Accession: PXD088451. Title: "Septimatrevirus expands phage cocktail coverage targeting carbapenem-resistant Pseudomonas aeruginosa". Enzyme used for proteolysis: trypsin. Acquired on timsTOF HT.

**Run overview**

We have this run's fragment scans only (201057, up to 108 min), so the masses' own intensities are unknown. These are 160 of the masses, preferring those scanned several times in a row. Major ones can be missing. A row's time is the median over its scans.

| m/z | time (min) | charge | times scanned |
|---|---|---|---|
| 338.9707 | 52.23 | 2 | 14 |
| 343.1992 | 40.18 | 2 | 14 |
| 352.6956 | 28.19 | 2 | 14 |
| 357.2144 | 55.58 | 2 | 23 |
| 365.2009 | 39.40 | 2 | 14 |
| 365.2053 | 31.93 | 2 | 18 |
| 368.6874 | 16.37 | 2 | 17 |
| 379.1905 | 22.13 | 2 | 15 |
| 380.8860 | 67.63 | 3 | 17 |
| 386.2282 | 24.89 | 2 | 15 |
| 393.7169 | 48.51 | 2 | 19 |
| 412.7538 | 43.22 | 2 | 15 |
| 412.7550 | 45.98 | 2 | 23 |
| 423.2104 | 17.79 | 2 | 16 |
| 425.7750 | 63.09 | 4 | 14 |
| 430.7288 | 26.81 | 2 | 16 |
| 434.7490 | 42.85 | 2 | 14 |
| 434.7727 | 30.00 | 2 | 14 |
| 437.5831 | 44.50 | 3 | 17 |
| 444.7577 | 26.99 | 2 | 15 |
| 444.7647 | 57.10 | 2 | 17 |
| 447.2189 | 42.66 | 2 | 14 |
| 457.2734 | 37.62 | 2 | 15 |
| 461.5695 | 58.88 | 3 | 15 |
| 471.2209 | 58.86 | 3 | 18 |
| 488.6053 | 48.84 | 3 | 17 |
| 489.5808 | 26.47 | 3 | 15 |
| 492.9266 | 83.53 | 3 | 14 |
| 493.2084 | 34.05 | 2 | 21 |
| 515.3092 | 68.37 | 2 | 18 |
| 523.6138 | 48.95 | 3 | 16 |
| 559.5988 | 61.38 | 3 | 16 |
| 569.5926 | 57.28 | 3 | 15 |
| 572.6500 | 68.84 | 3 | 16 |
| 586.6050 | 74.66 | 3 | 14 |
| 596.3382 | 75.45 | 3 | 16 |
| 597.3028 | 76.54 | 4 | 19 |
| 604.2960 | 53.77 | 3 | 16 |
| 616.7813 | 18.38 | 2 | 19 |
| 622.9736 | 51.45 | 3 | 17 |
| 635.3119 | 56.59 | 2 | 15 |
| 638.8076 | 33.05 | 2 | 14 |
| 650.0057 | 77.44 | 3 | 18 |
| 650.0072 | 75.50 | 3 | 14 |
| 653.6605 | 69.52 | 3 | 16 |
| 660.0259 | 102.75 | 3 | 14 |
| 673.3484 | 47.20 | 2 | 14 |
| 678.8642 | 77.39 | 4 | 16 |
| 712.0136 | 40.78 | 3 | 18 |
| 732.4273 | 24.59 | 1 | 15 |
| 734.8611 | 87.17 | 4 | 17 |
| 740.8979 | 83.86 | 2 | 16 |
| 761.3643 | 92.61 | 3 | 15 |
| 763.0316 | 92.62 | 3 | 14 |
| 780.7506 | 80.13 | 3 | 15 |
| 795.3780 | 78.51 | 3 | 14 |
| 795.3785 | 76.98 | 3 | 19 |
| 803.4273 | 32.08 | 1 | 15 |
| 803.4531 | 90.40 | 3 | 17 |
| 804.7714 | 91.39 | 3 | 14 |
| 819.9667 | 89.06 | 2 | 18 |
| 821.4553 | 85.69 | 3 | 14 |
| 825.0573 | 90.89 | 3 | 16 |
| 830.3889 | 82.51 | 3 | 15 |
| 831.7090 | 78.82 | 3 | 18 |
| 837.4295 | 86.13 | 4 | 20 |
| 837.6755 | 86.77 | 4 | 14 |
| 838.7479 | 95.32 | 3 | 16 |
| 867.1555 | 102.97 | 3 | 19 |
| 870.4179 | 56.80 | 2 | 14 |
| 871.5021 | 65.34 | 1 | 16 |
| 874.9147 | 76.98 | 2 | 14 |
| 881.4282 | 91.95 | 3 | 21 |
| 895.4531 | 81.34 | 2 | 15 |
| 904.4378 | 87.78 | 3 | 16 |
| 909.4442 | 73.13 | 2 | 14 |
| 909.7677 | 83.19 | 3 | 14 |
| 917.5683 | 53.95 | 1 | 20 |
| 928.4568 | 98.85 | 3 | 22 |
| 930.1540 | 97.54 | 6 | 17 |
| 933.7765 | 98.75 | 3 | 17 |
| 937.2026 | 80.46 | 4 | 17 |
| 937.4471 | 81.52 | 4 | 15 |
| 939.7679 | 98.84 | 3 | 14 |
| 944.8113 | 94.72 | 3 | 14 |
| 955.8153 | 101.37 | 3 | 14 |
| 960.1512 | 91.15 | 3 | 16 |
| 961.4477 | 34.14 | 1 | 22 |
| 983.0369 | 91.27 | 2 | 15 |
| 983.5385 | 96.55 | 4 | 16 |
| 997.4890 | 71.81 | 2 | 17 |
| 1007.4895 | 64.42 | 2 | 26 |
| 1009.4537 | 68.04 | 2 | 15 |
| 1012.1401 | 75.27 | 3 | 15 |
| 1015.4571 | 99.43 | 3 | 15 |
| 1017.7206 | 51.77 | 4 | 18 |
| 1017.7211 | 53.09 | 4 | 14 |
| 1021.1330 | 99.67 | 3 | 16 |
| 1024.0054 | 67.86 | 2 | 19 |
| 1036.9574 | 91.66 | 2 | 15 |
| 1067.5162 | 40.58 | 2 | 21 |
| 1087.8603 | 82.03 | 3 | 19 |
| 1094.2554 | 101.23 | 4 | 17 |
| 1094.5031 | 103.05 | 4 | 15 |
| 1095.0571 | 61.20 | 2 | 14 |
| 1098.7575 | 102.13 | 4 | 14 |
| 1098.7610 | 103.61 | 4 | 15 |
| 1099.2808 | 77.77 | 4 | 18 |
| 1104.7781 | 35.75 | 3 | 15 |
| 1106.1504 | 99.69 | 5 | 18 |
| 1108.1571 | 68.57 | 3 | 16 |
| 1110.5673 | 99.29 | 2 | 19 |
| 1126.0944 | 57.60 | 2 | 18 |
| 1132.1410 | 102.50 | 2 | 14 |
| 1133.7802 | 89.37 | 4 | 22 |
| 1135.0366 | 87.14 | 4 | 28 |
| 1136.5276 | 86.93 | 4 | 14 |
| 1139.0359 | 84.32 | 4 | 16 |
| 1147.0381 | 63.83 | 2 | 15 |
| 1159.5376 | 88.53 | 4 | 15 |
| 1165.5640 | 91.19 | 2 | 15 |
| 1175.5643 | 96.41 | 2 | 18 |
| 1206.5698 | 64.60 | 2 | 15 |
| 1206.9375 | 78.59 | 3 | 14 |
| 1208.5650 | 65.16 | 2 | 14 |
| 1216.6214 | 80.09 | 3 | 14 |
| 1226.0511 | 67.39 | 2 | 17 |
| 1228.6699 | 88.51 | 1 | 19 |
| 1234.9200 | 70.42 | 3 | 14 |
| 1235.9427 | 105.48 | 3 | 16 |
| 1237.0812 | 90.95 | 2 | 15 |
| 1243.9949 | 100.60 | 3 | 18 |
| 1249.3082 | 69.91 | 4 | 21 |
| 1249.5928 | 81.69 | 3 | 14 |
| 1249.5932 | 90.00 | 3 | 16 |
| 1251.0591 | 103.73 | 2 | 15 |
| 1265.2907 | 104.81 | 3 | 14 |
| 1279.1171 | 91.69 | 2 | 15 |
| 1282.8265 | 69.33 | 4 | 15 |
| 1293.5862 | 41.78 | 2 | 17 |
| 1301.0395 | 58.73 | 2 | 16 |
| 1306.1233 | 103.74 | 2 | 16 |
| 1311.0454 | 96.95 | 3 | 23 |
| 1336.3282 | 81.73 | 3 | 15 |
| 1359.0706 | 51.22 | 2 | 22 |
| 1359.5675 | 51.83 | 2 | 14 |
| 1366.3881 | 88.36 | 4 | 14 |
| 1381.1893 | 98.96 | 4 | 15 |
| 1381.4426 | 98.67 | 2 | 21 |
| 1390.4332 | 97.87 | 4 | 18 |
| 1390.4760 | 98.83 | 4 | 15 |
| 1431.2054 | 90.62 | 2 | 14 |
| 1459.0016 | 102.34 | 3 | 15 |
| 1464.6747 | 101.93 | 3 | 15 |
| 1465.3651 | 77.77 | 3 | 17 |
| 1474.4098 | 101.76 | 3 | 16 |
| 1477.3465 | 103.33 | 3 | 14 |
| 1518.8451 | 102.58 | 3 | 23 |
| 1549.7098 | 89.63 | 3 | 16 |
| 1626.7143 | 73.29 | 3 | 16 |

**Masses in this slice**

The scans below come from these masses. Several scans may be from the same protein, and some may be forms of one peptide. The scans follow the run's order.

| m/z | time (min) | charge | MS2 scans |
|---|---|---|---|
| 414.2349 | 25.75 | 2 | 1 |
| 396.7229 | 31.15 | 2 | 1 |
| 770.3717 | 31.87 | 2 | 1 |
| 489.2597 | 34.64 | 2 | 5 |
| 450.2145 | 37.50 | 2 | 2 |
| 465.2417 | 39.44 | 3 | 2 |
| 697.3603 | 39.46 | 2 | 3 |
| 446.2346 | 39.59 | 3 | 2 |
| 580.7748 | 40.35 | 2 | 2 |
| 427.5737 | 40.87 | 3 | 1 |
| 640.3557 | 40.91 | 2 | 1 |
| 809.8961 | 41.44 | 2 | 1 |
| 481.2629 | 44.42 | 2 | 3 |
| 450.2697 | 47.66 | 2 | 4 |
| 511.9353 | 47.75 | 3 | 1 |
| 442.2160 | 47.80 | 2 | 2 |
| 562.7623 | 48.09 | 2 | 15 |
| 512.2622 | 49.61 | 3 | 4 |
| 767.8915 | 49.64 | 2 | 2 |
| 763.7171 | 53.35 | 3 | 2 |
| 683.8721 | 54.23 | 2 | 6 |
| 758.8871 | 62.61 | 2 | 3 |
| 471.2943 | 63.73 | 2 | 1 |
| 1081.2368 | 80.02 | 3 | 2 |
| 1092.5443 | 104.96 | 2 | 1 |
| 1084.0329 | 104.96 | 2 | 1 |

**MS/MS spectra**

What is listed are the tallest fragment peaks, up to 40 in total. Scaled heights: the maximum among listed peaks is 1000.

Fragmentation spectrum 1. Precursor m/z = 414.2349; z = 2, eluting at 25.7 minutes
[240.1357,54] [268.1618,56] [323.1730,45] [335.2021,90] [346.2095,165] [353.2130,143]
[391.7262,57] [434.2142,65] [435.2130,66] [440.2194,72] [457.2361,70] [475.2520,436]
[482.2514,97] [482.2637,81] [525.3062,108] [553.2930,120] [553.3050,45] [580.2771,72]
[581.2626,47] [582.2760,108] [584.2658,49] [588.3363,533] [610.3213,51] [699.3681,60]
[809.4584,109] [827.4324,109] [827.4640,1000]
Sequence: (-17.03)-QKLEAGAK (99%)
Assigned peaks: 346.2095: y4 | 475.2520: y5 | 588.3363: y6 | 240.1357: b2 | 482.2637: b4 | 553.2930: b5 | 610.3213: b6 | 457.2361: y5-H2O | 525.3062: a5 | 827.4640: precursor

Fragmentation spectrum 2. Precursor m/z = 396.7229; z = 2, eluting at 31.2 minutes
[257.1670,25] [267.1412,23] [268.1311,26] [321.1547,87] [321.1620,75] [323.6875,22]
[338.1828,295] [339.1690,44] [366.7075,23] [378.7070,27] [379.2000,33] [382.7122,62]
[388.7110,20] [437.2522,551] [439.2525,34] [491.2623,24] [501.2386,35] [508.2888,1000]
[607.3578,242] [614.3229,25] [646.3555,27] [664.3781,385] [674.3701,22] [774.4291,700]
Sequence: QGVAVYR (99%)
Assigned peaks: 338.1828: y2 | 437.2522: y3 | 508.2888: y4 | 607.3578: y5 | 664.3781: y6 | 321.1547: y2-NH3 | 491.2623: y4-NH3 | 268.1311: b3-NH3 | 339.1690: b4-NH3

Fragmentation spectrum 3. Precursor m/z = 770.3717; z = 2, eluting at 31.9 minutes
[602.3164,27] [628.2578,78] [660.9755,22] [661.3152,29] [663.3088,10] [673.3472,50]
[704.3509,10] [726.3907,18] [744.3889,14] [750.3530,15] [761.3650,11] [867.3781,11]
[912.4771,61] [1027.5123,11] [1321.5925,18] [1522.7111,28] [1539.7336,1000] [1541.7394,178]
Sequence: PAENTDPAAAPTDAAK (90%)
Assigned peaks: 602.3164: y6 | 673.3472: y7 | 744.3889: y8 | 912.4771: y10 | 1027.5123: y11 | 628.2578: b6 | 867.3781: b9 | 726.3907: y8-H2O | 761.3650: precursor-H2O 2+ | 1539.7336: precursor

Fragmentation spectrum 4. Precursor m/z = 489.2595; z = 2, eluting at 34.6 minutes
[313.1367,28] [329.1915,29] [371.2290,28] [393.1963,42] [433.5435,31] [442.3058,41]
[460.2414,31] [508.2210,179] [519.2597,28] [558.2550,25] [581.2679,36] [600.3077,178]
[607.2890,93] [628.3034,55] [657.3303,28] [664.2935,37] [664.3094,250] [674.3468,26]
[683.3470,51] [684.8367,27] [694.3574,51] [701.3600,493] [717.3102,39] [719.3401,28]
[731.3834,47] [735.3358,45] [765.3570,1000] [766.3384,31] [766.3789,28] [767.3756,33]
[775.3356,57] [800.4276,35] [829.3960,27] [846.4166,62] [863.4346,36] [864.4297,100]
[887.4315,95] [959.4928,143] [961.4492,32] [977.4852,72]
Sequence: LVTGVDAM(+15.99)R (99%)
Assigned peaks: 393.1963: y3 | 508.2210: y4 | 607.2890: y5 | 664.3094: y6 | 765.3570: y7 | 864.4297: y8 | 371.2290: b4 | 329.1915: y3-CH4SO | 600.3077: y6-CH4SO | 701.3600: y7-CH4SO | 800.4276: y8-CH4SO | 846.4166: y8-H2O

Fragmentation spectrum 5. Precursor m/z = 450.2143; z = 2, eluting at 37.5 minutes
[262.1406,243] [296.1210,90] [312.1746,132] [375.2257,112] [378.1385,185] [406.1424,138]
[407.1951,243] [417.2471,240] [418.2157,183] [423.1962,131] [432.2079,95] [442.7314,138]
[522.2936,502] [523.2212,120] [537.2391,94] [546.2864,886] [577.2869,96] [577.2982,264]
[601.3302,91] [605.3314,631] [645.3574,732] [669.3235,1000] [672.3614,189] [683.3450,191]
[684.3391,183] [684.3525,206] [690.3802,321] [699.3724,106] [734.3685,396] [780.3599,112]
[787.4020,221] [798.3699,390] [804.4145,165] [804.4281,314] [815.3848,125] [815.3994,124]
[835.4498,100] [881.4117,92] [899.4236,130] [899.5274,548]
Sequence: TEM(+15.99)FLDK (99%)
Assigned peaks: 262.1406: y2 | 375.2257: y3 | 522.2936: y4 | 669.3235: y5 | 798.3699: y6 | 378.1385: b3 | 605.3314: y5-CH4SO | 780.3599: y6-H2O | 418.2157: precursor-CH4SO 2+ | 899.4236: precursor | 523.2212: int(M(+15.99)FLD) | 537.2391: int(EM(+15.99)FL)

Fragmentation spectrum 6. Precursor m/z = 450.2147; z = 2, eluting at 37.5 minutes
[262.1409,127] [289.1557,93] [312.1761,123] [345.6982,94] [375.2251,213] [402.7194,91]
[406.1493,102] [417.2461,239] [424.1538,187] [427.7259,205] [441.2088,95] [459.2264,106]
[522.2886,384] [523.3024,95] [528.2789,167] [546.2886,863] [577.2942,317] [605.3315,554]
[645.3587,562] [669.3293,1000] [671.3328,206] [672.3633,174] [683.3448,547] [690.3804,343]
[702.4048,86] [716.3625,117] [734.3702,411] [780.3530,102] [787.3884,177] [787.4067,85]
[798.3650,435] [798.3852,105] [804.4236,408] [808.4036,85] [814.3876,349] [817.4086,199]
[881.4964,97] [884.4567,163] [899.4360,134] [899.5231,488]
The same precursor as scan 5 and at about the same time. Recurring here: that scan's y2, y3, y4, y5 and y6.
Sequence: TEM(+15.99)FLDK (99%)
Assigned peaks: 262.1409: y2 | 375.2251: y3 | 522.2886: y4 | 669.3293: y5 | 798.3650: y6 | 605.3315: y5-CH4SO | 734.3702: y6-CH4SO | 780.3530: y6-H2O | 441.2088: precursor-H2O 2+ | 424.1538: int(EM(+15.99)F)

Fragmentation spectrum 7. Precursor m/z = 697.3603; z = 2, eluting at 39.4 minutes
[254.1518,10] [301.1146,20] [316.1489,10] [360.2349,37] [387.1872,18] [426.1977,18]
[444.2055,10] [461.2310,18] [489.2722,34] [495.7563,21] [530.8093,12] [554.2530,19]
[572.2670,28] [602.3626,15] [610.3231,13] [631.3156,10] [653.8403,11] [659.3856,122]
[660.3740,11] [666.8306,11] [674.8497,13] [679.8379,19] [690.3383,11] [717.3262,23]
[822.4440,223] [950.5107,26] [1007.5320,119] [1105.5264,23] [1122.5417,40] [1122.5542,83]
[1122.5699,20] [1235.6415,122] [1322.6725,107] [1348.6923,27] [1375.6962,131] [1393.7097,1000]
Sequence: ASLDGQYGLEK(+57.02)R (75%)
Assigned peaks: 360.2349: y2 | 489.2722: y3 | 602.3626: y4 | 659.3856: y5 | 822.4440: y6 | 950.5107: y7 | 1007.5320: y8 | 1122.5542: y9 | 1235.6415: y10 | 1322.6725: y11 | 387.1872: b4 | 444.2055: b5 | 572.2670: b6 | 495.7563: y8-NH3 2+ | 1105.5264: y9-NH3 | 254.1518: b3-H2O | 426.1977: b5-H2O | 554.2530: b6-H2O | 717.3262: b7-H2O | 1393.7097: precursor | 301.1146: int(DGQ) | 316.1489: int(SLD)

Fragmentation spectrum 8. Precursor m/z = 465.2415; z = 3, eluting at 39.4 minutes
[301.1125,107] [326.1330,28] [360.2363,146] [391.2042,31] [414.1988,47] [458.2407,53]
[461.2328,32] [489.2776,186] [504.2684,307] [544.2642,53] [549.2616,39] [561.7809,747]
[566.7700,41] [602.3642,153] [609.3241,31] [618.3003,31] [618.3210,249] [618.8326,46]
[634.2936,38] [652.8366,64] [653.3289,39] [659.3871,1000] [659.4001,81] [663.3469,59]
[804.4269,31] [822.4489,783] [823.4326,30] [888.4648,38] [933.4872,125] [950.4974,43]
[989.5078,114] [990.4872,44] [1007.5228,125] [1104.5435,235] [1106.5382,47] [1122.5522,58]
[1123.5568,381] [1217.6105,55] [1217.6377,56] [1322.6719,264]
Sequence: ASLDGQYGLEK(+57.02)R (75%)
Assigned peaks: 360.2363: y2 | 489.2776: y3 | 602.3642: y4 | 659.3871: y5 | 822.4489: y6 | 950.4974: y7 | 1007.5228: y8 | 504.2684: y8 2+ | 1122.5522: y9 | 561.7809: y9 2+ | 618.3210: y10 2+ | 1322.6719: y11 | 804.4269: y6-H2O | 933.4872: y7-NH3 | 989.5078: y8-H2O | 1104.5435: y9-H2O | 1217.6377: y10-H2O | 609.3241: y10-H2O 2+ | 652.8366: y11-H2O 2+ | 653.3289: y11-NH3 2+ | 301.1125: int(DGQ) | 414.1988: int(LDGQ)

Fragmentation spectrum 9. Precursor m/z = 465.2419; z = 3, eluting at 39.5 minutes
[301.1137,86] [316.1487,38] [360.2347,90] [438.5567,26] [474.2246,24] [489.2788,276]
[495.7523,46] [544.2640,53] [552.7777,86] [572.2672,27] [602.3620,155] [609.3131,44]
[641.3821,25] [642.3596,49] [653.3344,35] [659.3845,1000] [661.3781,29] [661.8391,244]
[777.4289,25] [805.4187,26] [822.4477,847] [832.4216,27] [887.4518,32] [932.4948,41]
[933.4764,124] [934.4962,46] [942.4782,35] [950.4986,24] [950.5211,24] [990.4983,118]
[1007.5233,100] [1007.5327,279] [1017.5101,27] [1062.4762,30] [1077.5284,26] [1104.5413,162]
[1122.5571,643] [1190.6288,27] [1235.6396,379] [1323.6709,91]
Sequence: ASLDGQYGLEK(+57.02)R (75%)
Assigned peaks: 360.2347: y2 | 489.2788: y3 | 602.3620: y4 | 659.3845: y5 | 822.4477: y6 | 950.4986: y7 | 1007.5233: y8 | 1122.5571: y9 | 1235.6396: y10 | 661.8391: y11 2+ | 572.2672: b6 | 642.3596: y5-NH3 | 805.4187: y6-NH3 | 932.4948: y7-H2O | 933.4764: y7-NH3 | 990.4983: y8-NH3 | 495.7523: y8-NH3 2+ | 1104.5413: y9-H2O | 552.7777: y9-H2O 2+ | 609.3131: y10-H2O 2+ | 301.1137: int(DGQ) | 316.1487: int(SLD)

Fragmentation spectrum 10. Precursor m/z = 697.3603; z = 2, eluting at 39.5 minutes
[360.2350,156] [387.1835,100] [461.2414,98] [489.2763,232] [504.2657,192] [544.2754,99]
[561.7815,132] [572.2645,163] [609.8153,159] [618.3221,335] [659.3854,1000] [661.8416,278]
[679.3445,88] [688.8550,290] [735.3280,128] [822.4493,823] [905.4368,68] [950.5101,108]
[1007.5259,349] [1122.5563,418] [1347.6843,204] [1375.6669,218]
Sequence: ASLDGQYGLEK(+57.02)R (70%)
Assigned peaks: 360.2350: y2 | 489.2763: y3 | 659.3854: y5 | 822.4493: y6 | 950.5101: y7 | 1007.5259: y8 | 504.2657: y8 2+ | 1122.5563: y9 | 561.7815: y9 2+ | 618.3221: y10 2+ | 661.8416: y11 2+ | 387.1835: b4 | 572.2645: b6 | 735.3280: b7 | 905.4368: b9 | 609.8153: y10-NH3 2+ | 544.2754: a6 | 688.8550: precursor-NH3 2+

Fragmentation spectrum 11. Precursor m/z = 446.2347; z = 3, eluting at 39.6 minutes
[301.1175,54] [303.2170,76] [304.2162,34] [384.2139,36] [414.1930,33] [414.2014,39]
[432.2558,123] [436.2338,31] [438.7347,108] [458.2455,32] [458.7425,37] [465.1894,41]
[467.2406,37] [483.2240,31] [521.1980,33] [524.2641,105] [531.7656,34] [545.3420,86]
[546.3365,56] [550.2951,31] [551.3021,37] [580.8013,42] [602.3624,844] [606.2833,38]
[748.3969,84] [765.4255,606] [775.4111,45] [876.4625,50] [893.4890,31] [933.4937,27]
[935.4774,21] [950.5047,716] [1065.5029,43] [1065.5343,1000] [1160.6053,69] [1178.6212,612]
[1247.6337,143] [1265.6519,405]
Sequence: ASLDGQYGLEKR (99%)
Assigned peaks: 303.2170: y2 | 432.2558: y3 | 545.3420: y4 | 602.3624: y5 | 765.4255: y6 | 893.4890: y7 | 950.5047: y8 | 1065.5343: y9 | 1178.6212: y10 | 1265.6519: y11 | 748.3969: y6-NH3 | 876.4625: y7-NH3 | 438.7347: y7-NH3 2+ | 467.2406: y8-NH3 2+ | 524.2641: y9-H2O 2+ | 1160.6053: y10-H2O | 580.8013: y10-H2O 2+ | 1247.6337: y11-H2O | 301.1175: int(DGQ) | 414.2014: int(LDGQ)

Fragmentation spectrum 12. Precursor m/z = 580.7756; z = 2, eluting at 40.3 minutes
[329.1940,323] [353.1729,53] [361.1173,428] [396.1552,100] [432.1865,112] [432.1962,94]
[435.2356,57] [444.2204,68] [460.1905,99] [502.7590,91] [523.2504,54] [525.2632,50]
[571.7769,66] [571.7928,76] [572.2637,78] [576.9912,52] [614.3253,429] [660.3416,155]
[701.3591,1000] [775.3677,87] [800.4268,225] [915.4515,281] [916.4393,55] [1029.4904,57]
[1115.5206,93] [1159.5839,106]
Sequence: MNDVSGIDPGR (99%)
Assigned peaks: 329.1940: y3 | 444.2204: y4 | 614.3253: y6 | 701.3591: y7 | 800.4268: y8 | 915.4515: y9 | 1029.4904: y10 | 361.1173: b3 | 460.1905: b4 | 572.2637: precursor-NH3 2+

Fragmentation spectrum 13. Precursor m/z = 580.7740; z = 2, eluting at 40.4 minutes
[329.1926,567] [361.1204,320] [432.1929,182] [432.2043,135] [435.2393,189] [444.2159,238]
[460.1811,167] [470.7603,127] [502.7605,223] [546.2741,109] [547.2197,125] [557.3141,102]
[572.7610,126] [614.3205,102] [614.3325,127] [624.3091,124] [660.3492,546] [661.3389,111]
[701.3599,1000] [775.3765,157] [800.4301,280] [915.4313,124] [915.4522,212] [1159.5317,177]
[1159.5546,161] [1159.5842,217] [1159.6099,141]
The same precursor as scan 12 and at about the same time. Shared peaks include that scan's b3, b4, y3, y4, y6, y7, y8 and y9.
Sequence: MNDVSGIDPGR (99%)
Assigned peaks: 329.1926: y3 | 444.2159: y4 | 557.3141: y5 | 614.3205: y6 | 701.3599: y7 | 800.4301: y8 | 915.4522: y9 | 361.1204: b3 | 460.1811: b4 | 547.2197: b5 | 432.1929: a4

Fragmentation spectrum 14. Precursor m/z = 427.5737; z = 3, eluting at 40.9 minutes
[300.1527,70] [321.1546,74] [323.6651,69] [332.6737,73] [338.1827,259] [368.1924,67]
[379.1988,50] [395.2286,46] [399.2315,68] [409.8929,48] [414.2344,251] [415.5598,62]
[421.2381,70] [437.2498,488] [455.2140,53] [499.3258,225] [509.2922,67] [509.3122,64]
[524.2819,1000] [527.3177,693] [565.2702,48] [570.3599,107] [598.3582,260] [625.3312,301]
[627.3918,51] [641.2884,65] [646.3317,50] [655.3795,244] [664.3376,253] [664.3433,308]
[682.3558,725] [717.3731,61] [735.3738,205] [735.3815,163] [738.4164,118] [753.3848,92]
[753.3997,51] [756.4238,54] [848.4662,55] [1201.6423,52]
Sequence: KVGELAGTSVYR selected as M+1 (99%)
Assigned peaks: 338.1827: y2 | 437.2498: y3 | 524.2819: y4 | 625.3312: y5 | 682.3558: y6 | 753.3848: y7 | 414.2344: b4 | 527.3177: b5 | 598.3582: b6 | 655.3795: b7 | 756.4238: b8 | 321.1546: y2-NH3 | 664.3433: y6-H2O | 332.6737: y6-H2O 2+ | 735.3815: y7-H2O | 368.1924: y7-H2O 2+ | 848.4662: y8-H2O | 509.3122: b5-H2O | 738.4164: b8-H2O | 499.3258: a5 | 570.3599: a6 | 421.2381: precursor-H2O 3+ | 300.1527: int(GEL)

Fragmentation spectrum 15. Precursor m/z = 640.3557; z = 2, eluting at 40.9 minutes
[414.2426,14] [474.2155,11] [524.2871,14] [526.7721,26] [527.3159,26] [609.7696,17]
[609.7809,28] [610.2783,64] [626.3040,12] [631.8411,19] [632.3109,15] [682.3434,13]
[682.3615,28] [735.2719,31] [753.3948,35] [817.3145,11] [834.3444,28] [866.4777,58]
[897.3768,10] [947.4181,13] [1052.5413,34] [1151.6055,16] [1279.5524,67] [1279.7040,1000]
Sequence: KVGELAGTSVYR (99%)
Assigned peaks: 524.2871: y4 | 682.3434: y6 | 753.3948: y7 | 866.4777: y8 | 1052.5413: y10 | 526.7721: y10 2+ | 1151.6055: y11 | 414.2426: b4 | 527.3159: b5 | 631.8411: precursor-NH3 2+ | 1279.7040: precursor

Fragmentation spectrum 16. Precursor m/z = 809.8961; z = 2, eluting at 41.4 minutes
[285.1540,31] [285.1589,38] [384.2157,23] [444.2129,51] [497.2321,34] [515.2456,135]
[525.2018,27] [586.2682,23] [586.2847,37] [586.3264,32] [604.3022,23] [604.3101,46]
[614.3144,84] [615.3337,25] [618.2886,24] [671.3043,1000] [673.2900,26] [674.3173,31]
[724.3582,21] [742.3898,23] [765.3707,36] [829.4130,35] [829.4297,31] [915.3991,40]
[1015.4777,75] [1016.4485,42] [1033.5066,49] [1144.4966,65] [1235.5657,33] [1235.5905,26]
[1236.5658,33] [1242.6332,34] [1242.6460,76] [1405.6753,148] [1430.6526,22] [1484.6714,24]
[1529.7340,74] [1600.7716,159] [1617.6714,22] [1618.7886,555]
Sequence: VNAVGYGESRPVADNA (99%)
Assigned peaks: 586.2847: y6 | 742.3898: y7 | 829.4130: y8 | 1015.4777: y10 | 1235.5657: y12 | 618.2886: y12 2+ | 1405.6753: y14 | 285.1540: b3 | 604.3101: b6 | 1033.5066: b10 | 1529.7340: b15 | 765.3707: b15 2+ | 1618.7886: precursor | 1236.5658: y12 iso1

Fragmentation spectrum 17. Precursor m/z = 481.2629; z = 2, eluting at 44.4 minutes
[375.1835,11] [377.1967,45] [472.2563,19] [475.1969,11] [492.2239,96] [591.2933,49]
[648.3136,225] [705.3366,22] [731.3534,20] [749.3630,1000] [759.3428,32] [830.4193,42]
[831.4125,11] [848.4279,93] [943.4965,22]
Compared with scan 4, the neutral mass is about 15.99 Da lighter. Moved by the same mass: that scan's y3 to 377.1967, y4 to 492.2239, y5 to 591.2933, y6 to 648.3136, y7 to 749.3630.
Sequence: LVTGVDAMR (99%)
Assigned peaks: 377.1967: y3 | 492.2239: y4 | 591.2933: y5 | 648.3136: y6 | 749.3630: y7 | 375.1835: y7 2+ | 848.4279: y8 | 475.1969: y4-NH3 | 731.3534: y7-H2O | 830.4193: y8-H2O | 831.4125: y8-NH3 | 472.2563: precursor-H2O 2+

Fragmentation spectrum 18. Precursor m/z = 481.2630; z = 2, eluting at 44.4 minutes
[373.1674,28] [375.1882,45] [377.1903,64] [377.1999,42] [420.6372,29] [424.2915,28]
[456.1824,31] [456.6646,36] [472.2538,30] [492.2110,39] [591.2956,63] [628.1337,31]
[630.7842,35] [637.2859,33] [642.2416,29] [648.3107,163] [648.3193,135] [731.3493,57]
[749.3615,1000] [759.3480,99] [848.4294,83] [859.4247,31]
The same precursor as scan 17 and at about the same time. The peaks in common include scan 17's y3, y5, y6, y7, y7 2+ and y8.
Sequence: LVTGVDAMR (99%)
Assigned peaks: 377.1999: y3 | 591.2956: y5 | 648.3107: y6 | 749.3615: y7 | 375.1882: y7 2+ | 848.4294: y8 | 731.3493: y7-H2O | 472.2538: precursor-H2O 2+

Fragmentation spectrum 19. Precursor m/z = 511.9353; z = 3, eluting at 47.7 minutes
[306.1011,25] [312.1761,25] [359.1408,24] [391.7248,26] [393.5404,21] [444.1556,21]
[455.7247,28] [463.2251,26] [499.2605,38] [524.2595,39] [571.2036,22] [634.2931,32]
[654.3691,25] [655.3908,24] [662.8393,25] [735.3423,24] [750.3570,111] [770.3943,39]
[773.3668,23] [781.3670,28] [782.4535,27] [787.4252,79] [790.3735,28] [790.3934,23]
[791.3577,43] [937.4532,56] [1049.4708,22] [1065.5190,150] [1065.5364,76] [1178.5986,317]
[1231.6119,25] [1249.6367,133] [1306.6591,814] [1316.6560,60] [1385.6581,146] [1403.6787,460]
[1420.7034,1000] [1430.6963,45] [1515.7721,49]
Sequence: INGALQFRPC(+57.02)TEK (99%)
Assigned peaks: 634.2931: y5 | 790.3934: y6 | 937.4532: y7 | 1065.5190: y8 | 1178.5986: y9 | 1249.6367: y10 | 1306.6591: y11 | 1420.7034: y12 | 773.3668: y6-NH3 | 524.2595: y8-H2O 2+ | 1231.6119: y10-H2O | 1403.6787: y12-NH3 | 359.1408: int(PC(+57.02)T)

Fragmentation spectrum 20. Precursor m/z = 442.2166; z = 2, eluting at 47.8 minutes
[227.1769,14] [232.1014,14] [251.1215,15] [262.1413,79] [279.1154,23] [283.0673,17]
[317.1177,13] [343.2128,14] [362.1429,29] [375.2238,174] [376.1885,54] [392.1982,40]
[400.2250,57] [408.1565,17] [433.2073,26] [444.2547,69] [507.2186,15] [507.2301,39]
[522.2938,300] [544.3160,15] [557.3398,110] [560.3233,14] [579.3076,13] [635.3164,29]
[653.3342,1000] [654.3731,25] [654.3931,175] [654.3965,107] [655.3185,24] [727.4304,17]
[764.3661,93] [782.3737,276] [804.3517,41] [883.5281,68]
Relative to scan 5, the neutral mass is about 16.00 Da lighter. Recurring here: that scan's y2, y3 and y4. Moved by the same mass: that scan's b3 to 362.1429, y5 to 653.3342, y6 to 782.3737.
Sequence: TEMFLDK (99%)
Assigned peaks: 262.1413: y2 | 375.2238: y3 | 522.2938: y4 | 653.3342: y5 | 782.3737: y6 | 362.1429: b3 | 635.3164: y5-H2O | 764.3661: y6-H2O | 433.2073: precursor-H2O 2+ | 251.1215: int(MF-CO) | 279.1154: int(MF) | 376.1885: int(FLD) | 392.1982: int(MFL) | 408.1565: int(EMF) | 507.2301: int(MFLD)

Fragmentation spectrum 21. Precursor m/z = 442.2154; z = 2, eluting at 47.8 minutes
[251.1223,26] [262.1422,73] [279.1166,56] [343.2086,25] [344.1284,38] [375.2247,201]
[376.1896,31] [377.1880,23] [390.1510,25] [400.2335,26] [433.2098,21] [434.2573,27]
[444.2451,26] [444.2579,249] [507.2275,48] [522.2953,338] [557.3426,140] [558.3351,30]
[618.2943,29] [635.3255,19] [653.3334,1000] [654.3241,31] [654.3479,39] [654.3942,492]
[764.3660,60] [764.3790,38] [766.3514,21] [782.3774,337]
The same precursor as scan 20 and at about the same time. Shared peaks include scan 20's y2, y3, y4, y5 and y6.
Sequence: TEMFLDK (99%)
Assigned peaks: 262.1422: y2 | 375.2247: y3 | 522.2953: y4 | 653.3334: y5 | 782.3774: y6 | 635.3255: y5-H2O | 764.3660: y6-H2O | 344.1284: b3-H2O | 433.2098: precursor-H2O 2+ | 251.1223: int(MF-CO) | 279.1166: int(MF) | 376.1896: int(FLD) | 507.2275: int(MFLD)

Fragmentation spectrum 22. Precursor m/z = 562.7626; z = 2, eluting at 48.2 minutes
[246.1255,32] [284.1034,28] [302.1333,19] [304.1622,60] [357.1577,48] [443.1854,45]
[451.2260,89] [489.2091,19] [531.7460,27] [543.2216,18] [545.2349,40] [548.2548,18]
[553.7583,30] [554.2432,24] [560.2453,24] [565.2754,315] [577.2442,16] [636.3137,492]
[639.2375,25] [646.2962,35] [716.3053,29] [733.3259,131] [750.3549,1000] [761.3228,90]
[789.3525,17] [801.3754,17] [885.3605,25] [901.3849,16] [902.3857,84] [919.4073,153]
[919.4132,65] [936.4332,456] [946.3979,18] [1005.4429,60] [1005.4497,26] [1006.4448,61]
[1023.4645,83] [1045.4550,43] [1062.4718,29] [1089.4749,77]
Sequence: no reliable match

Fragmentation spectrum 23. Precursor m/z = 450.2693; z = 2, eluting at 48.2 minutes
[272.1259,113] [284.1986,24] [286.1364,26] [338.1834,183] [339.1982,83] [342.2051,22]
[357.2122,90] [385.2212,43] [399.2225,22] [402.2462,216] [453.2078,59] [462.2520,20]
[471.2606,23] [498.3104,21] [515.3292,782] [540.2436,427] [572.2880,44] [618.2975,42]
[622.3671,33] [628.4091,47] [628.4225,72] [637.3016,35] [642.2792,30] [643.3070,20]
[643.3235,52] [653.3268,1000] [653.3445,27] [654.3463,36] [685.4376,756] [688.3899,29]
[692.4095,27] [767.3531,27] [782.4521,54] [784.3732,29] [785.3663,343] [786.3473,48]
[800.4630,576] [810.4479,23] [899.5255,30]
Sequence: VDGIIINR (95%)
Assigned peaks: 402.2462: y3 | 515.3292: y4 | 628.4091: y5 | 685.4376: y6 | 800.4630: y7 | 272.1259: b3 | 385.2212: y3-NH3 | 498.3104: y4-NH3 | 782.4521: y7-H2O | 899.5255: precursor | 284.1986: int(GII) | 399.2225: int(DGII)

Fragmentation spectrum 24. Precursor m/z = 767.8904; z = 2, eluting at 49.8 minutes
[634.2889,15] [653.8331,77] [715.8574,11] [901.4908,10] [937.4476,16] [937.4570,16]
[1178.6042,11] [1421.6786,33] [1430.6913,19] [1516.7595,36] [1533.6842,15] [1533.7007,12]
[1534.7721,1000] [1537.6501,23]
Compared with scan 19, the neutral mass is about 0.98 Da heavier. The peaks in common include that scan's y5, y7 and y9. Moved by the same mass: scan 19's y12 to 1421.6786.
Sequence: IN(+0.98)GALQFRPC(+57.02)TEK (90%)
Assigned peaks: 634.2889: y5 | 937.4570: y7 | 1178.6042: y9 | 653.8331: y11 2+ | 1421.6786: y12 | 901.4908: b8 | 1534.7721: precursor

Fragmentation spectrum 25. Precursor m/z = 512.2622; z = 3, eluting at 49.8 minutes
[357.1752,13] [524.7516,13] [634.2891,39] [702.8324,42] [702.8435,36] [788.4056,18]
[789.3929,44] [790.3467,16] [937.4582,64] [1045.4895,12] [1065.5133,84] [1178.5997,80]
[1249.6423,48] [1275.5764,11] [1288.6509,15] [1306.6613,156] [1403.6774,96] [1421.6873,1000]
Same neutral mass as scan 24, in a different charge state and at about the same time. Recurring here: scan 24's y5, y7, y9 and y12.
Sequence: IN(+0.98)GALQFRPC(+57.02)TEK (90%)
Assigned peaks: 634.2891: y5 | 937.4582: y7 | 1065.5133: y8 | 1178.5997: y9 | 1249.6423: y10 | 1306.6613: y11 | 1421.6873: y12 | 357.1752: b4 | 524.7516: y8-NH3 2+ | 1288.6509: y11-H2O | 1403.6774: y12-H2O | 702.8324: y12-NH3 2+

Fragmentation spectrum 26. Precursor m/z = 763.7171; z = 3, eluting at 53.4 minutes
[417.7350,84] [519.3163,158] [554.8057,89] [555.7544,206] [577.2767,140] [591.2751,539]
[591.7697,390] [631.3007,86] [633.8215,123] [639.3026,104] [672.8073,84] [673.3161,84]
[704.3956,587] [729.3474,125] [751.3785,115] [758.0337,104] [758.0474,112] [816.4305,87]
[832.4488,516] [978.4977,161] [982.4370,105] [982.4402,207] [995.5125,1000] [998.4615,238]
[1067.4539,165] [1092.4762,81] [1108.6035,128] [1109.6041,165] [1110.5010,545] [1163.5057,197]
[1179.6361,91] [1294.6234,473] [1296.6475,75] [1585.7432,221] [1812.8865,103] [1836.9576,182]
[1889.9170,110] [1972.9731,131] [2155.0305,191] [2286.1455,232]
Sequence: INHTGEVC(+57.02)AQALYQGQSLTAK (90%)
Assigned peaks: 519.3163: y5 | 704.3956: y7 | 832.4488: y8 | 995.5125: y9 | 1108.6035: y10 | 554.8057: y10 2+ | 1179.6361: y11 | 751.3785: b7 | 982.4402: b9 | 1110.5010: b10 | 555.7544: b10 2+ | 591.2751: b11 2+ | 1294.6234: b12 | 729.3474: b13 2+ | 1585.7432: b14 | 978.4977: y9-NH3 | 639.3026: b12-NH3 2+ | 758.0337: precursor-NH3 3+ | 1109.6041: y10 iso1

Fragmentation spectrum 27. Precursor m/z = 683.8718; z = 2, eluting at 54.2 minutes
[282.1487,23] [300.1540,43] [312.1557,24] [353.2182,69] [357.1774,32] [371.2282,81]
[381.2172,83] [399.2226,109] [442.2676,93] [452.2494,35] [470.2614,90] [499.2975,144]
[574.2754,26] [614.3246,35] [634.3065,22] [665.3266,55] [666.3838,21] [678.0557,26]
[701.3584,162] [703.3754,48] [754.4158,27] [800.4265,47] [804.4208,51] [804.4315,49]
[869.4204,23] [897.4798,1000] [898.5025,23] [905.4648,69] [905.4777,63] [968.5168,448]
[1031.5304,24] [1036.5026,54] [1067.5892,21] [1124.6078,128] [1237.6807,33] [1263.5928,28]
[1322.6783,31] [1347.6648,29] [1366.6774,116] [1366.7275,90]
Sequence: unknown

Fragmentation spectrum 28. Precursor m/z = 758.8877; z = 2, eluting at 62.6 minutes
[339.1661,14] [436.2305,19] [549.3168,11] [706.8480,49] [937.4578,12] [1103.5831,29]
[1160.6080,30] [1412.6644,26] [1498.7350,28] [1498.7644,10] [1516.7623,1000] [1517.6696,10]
Sequence: IN(-17.03)GALQFRPC(+57.02)TEK (35%)
Assigned peaks: 937.4578: y7 | 339.1661: b4 | 1160.6080: y9-H2O | 1516.7623: precursor

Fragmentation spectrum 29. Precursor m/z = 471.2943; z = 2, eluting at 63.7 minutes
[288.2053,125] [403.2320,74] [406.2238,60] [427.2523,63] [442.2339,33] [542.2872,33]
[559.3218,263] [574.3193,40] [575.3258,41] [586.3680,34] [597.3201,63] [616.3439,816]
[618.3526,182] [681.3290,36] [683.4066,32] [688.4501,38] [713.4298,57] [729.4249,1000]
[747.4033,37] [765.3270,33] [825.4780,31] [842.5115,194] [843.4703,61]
Sequence: VLLGGVDIR (99%)
Assigned peaks: 288.2053: y2 | 403.2320: y3 | 559.3218: y5 | 616.3439: y6 | 729.4249: y7 | 842.5115: y8 | 825.4780: y8-NH3

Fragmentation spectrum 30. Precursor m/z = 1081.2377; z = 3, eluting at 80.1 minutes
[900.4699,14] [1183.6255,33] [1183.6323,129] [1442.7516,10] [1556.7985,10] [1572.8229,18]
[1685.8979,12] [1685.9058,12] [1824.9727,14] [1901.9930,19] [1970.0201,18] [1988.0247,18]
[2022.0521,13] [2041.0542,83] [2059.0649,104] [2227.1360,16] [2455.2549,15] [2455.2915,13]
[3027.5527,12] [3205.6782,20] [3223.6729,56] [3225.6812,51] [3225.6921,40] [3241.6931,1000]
Sequence: LTTVSDAVQVTVDKDINTSAPADVAQNVLEK (90%)
Assigned peaks: 1183.6323: y11 | 1442.7516: y14 | 1556.7985: y15 | 2455.2549: y23 | 3027.5527: y29 | 1572.8229: b15 | 1685.8979: b16 | 900.4699: b17 2+ | 1988.0247: b19 | 2059.0649: b20 | 2227.1360: b22 | 1970.0201: b19-H2O | 2041.0542: b20-H2O | 3241.6931: precursor

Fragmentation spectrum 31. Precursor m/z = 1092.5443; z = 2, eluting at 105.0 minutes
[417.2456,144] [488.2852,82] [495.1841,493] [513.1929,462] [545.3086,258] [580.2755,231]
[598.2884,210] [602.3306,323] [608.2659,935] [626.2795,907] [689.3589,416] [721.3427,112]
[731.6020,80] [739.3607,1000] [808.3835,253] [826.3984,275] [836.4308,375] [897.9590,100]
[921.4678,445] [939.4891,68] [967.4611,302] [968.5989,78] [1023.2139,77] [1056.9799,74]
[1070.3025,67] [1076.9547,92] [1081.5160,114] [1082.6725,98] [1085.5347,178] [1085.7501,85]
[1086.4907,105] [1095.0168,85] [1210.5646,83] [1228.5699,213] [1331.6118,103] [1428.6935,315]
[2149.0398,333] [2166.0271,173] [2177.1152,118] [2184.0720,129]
Sequence: QNEGTILSLFNMFSGGALER (99%)
Assigned peaks: 417.2456: y3 | 488.2852: y4 | 545.3086: y5 | 602.3306: y6 | 689.3589: y7 | 836.4308: y8 | 967.4611: y9 | 1081.5160: y10 | 1228.5699: y11 | 1428.6935: y13 | 1210.5646: y11-H2O | 897.9590: y17-H2O 2+ | 513.1929: b5-NH3 | 626.2795: b6-NH3 | 739.3607: b7-NH3 | 826.3984: b8-NH3 | 939.4891: b9-NH3 | 1331.6118: b12-NH3 | 2184.0720: precursor

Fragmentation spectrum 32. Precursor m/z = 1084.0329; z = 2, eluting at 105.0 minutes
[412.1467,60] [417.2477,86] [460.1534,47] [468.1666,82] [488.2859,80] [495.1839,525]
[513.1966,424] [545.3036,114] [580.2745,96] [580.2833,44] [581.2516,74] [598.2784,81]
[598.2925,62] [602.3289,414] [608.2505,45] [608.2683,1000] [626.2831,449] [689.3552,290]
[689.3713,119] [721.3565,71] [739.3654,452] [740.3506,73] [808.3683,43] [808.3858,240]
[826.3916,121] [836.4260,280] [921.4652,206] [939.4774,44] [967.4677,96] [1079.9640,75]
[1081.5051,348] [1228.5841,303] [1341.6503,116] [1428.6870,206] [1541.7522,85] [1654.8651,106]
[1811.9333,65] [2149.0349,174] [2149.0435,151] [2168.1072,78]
Compared with scan 31, the neutral mass is about 17.02 Da lighter. Recurring here: scan 31's y5, y6, y7, y8, y9, y10, y11 and y13.
Sequence: (-17.03)-QNEGTILSLFNMFSGGALER (99%)
Assigned peaks: 417.2477: y3 | 488.2859: y4 | 545.3036: y5 | 602.3289: y6 | 689.3552: y7 | 836.4260: y8 | 967.4677: y9 | 1081.5051: y10 | 1228.5841: y11 | 1341.6503: y12 | 1428.6870: y13 | 1541.7522: y14 | 1654.8651: y15 | 412.1467: b4 | 513.1966: b5 | 626.2831: b6 | 739.3654: b7 | 826.3916: b8 | 939.4774: b9 | 495.1839: b5-H2O | 608.2683: b6-H2O | 721.3565: b7-H2O | 808.3858: b8-H2O | 921.4652: b9-H2O

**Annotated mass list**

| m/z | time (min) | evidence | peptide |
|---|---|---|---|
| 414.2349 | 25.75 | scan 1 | (-17.03)-QKLEAGAK |
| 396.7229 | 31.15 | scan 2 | QGVAVYR |
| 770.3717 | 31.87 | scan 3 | PAENTDPAAAPTDAAK |
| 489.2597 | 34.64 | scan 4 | LVTGVDAM(+15.99)R |
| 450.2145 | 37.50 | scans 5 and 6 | TEM(+15.99)FLDK |
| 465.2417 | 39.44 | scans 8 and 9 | ASLDGQYGLEK(+57.02)R (uncertain) |
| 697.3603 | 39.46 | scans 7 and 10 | ASLDGQYGLEK(+57.02)R (uncertain) |
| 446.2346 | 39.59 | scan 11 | ASLDGQYGLEKR |
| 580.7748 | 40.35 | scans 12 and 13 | MNDVSGIDPGR |
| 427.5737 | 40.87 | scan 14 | KVGELAGTSVYR selected as M+1 |
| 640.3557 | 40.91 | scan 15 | KVGELAGTSVYR |
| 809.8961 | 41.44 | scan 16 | VNAVGYGESRPVADNA |
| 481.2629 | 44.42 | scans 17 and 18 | LVTGVDAMR |
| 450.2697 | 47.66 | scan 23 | VDGIIINR |
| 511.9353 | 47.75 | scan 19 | INGALQFRPC(+57.02)TEK |
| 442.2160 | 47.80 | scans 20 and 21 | TEMFLDK |
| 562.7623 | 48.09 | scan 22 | unlabelled |
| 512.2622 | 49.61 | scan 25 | IN(+0.98)GALQFRPC(+57.02)TEK |
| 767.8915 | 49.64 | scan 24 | IN(+0.98)GALQFRPC(+57.02)TEK |
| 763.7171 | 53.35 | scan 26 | INHTGEVC(+57.02)AQALYQGQSLTAK |
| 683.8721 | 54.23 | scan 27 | unlabelled |
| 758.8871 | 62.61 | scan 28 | IN(-17.03)GALQFRPC(+57.02)TEK (only a guess) |
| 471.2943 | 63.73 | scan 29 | VLLGGVDIR |
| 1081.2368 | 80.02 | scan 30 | LTTVSDAVQVTVDKDINTSAPADVAQNVLEK |
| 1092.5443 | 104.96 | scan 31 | QNEGTILSLFNMFSGGALER |
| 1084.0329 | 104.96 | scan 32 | (-17.03)-QNEGTILSLFNMFSGGALER |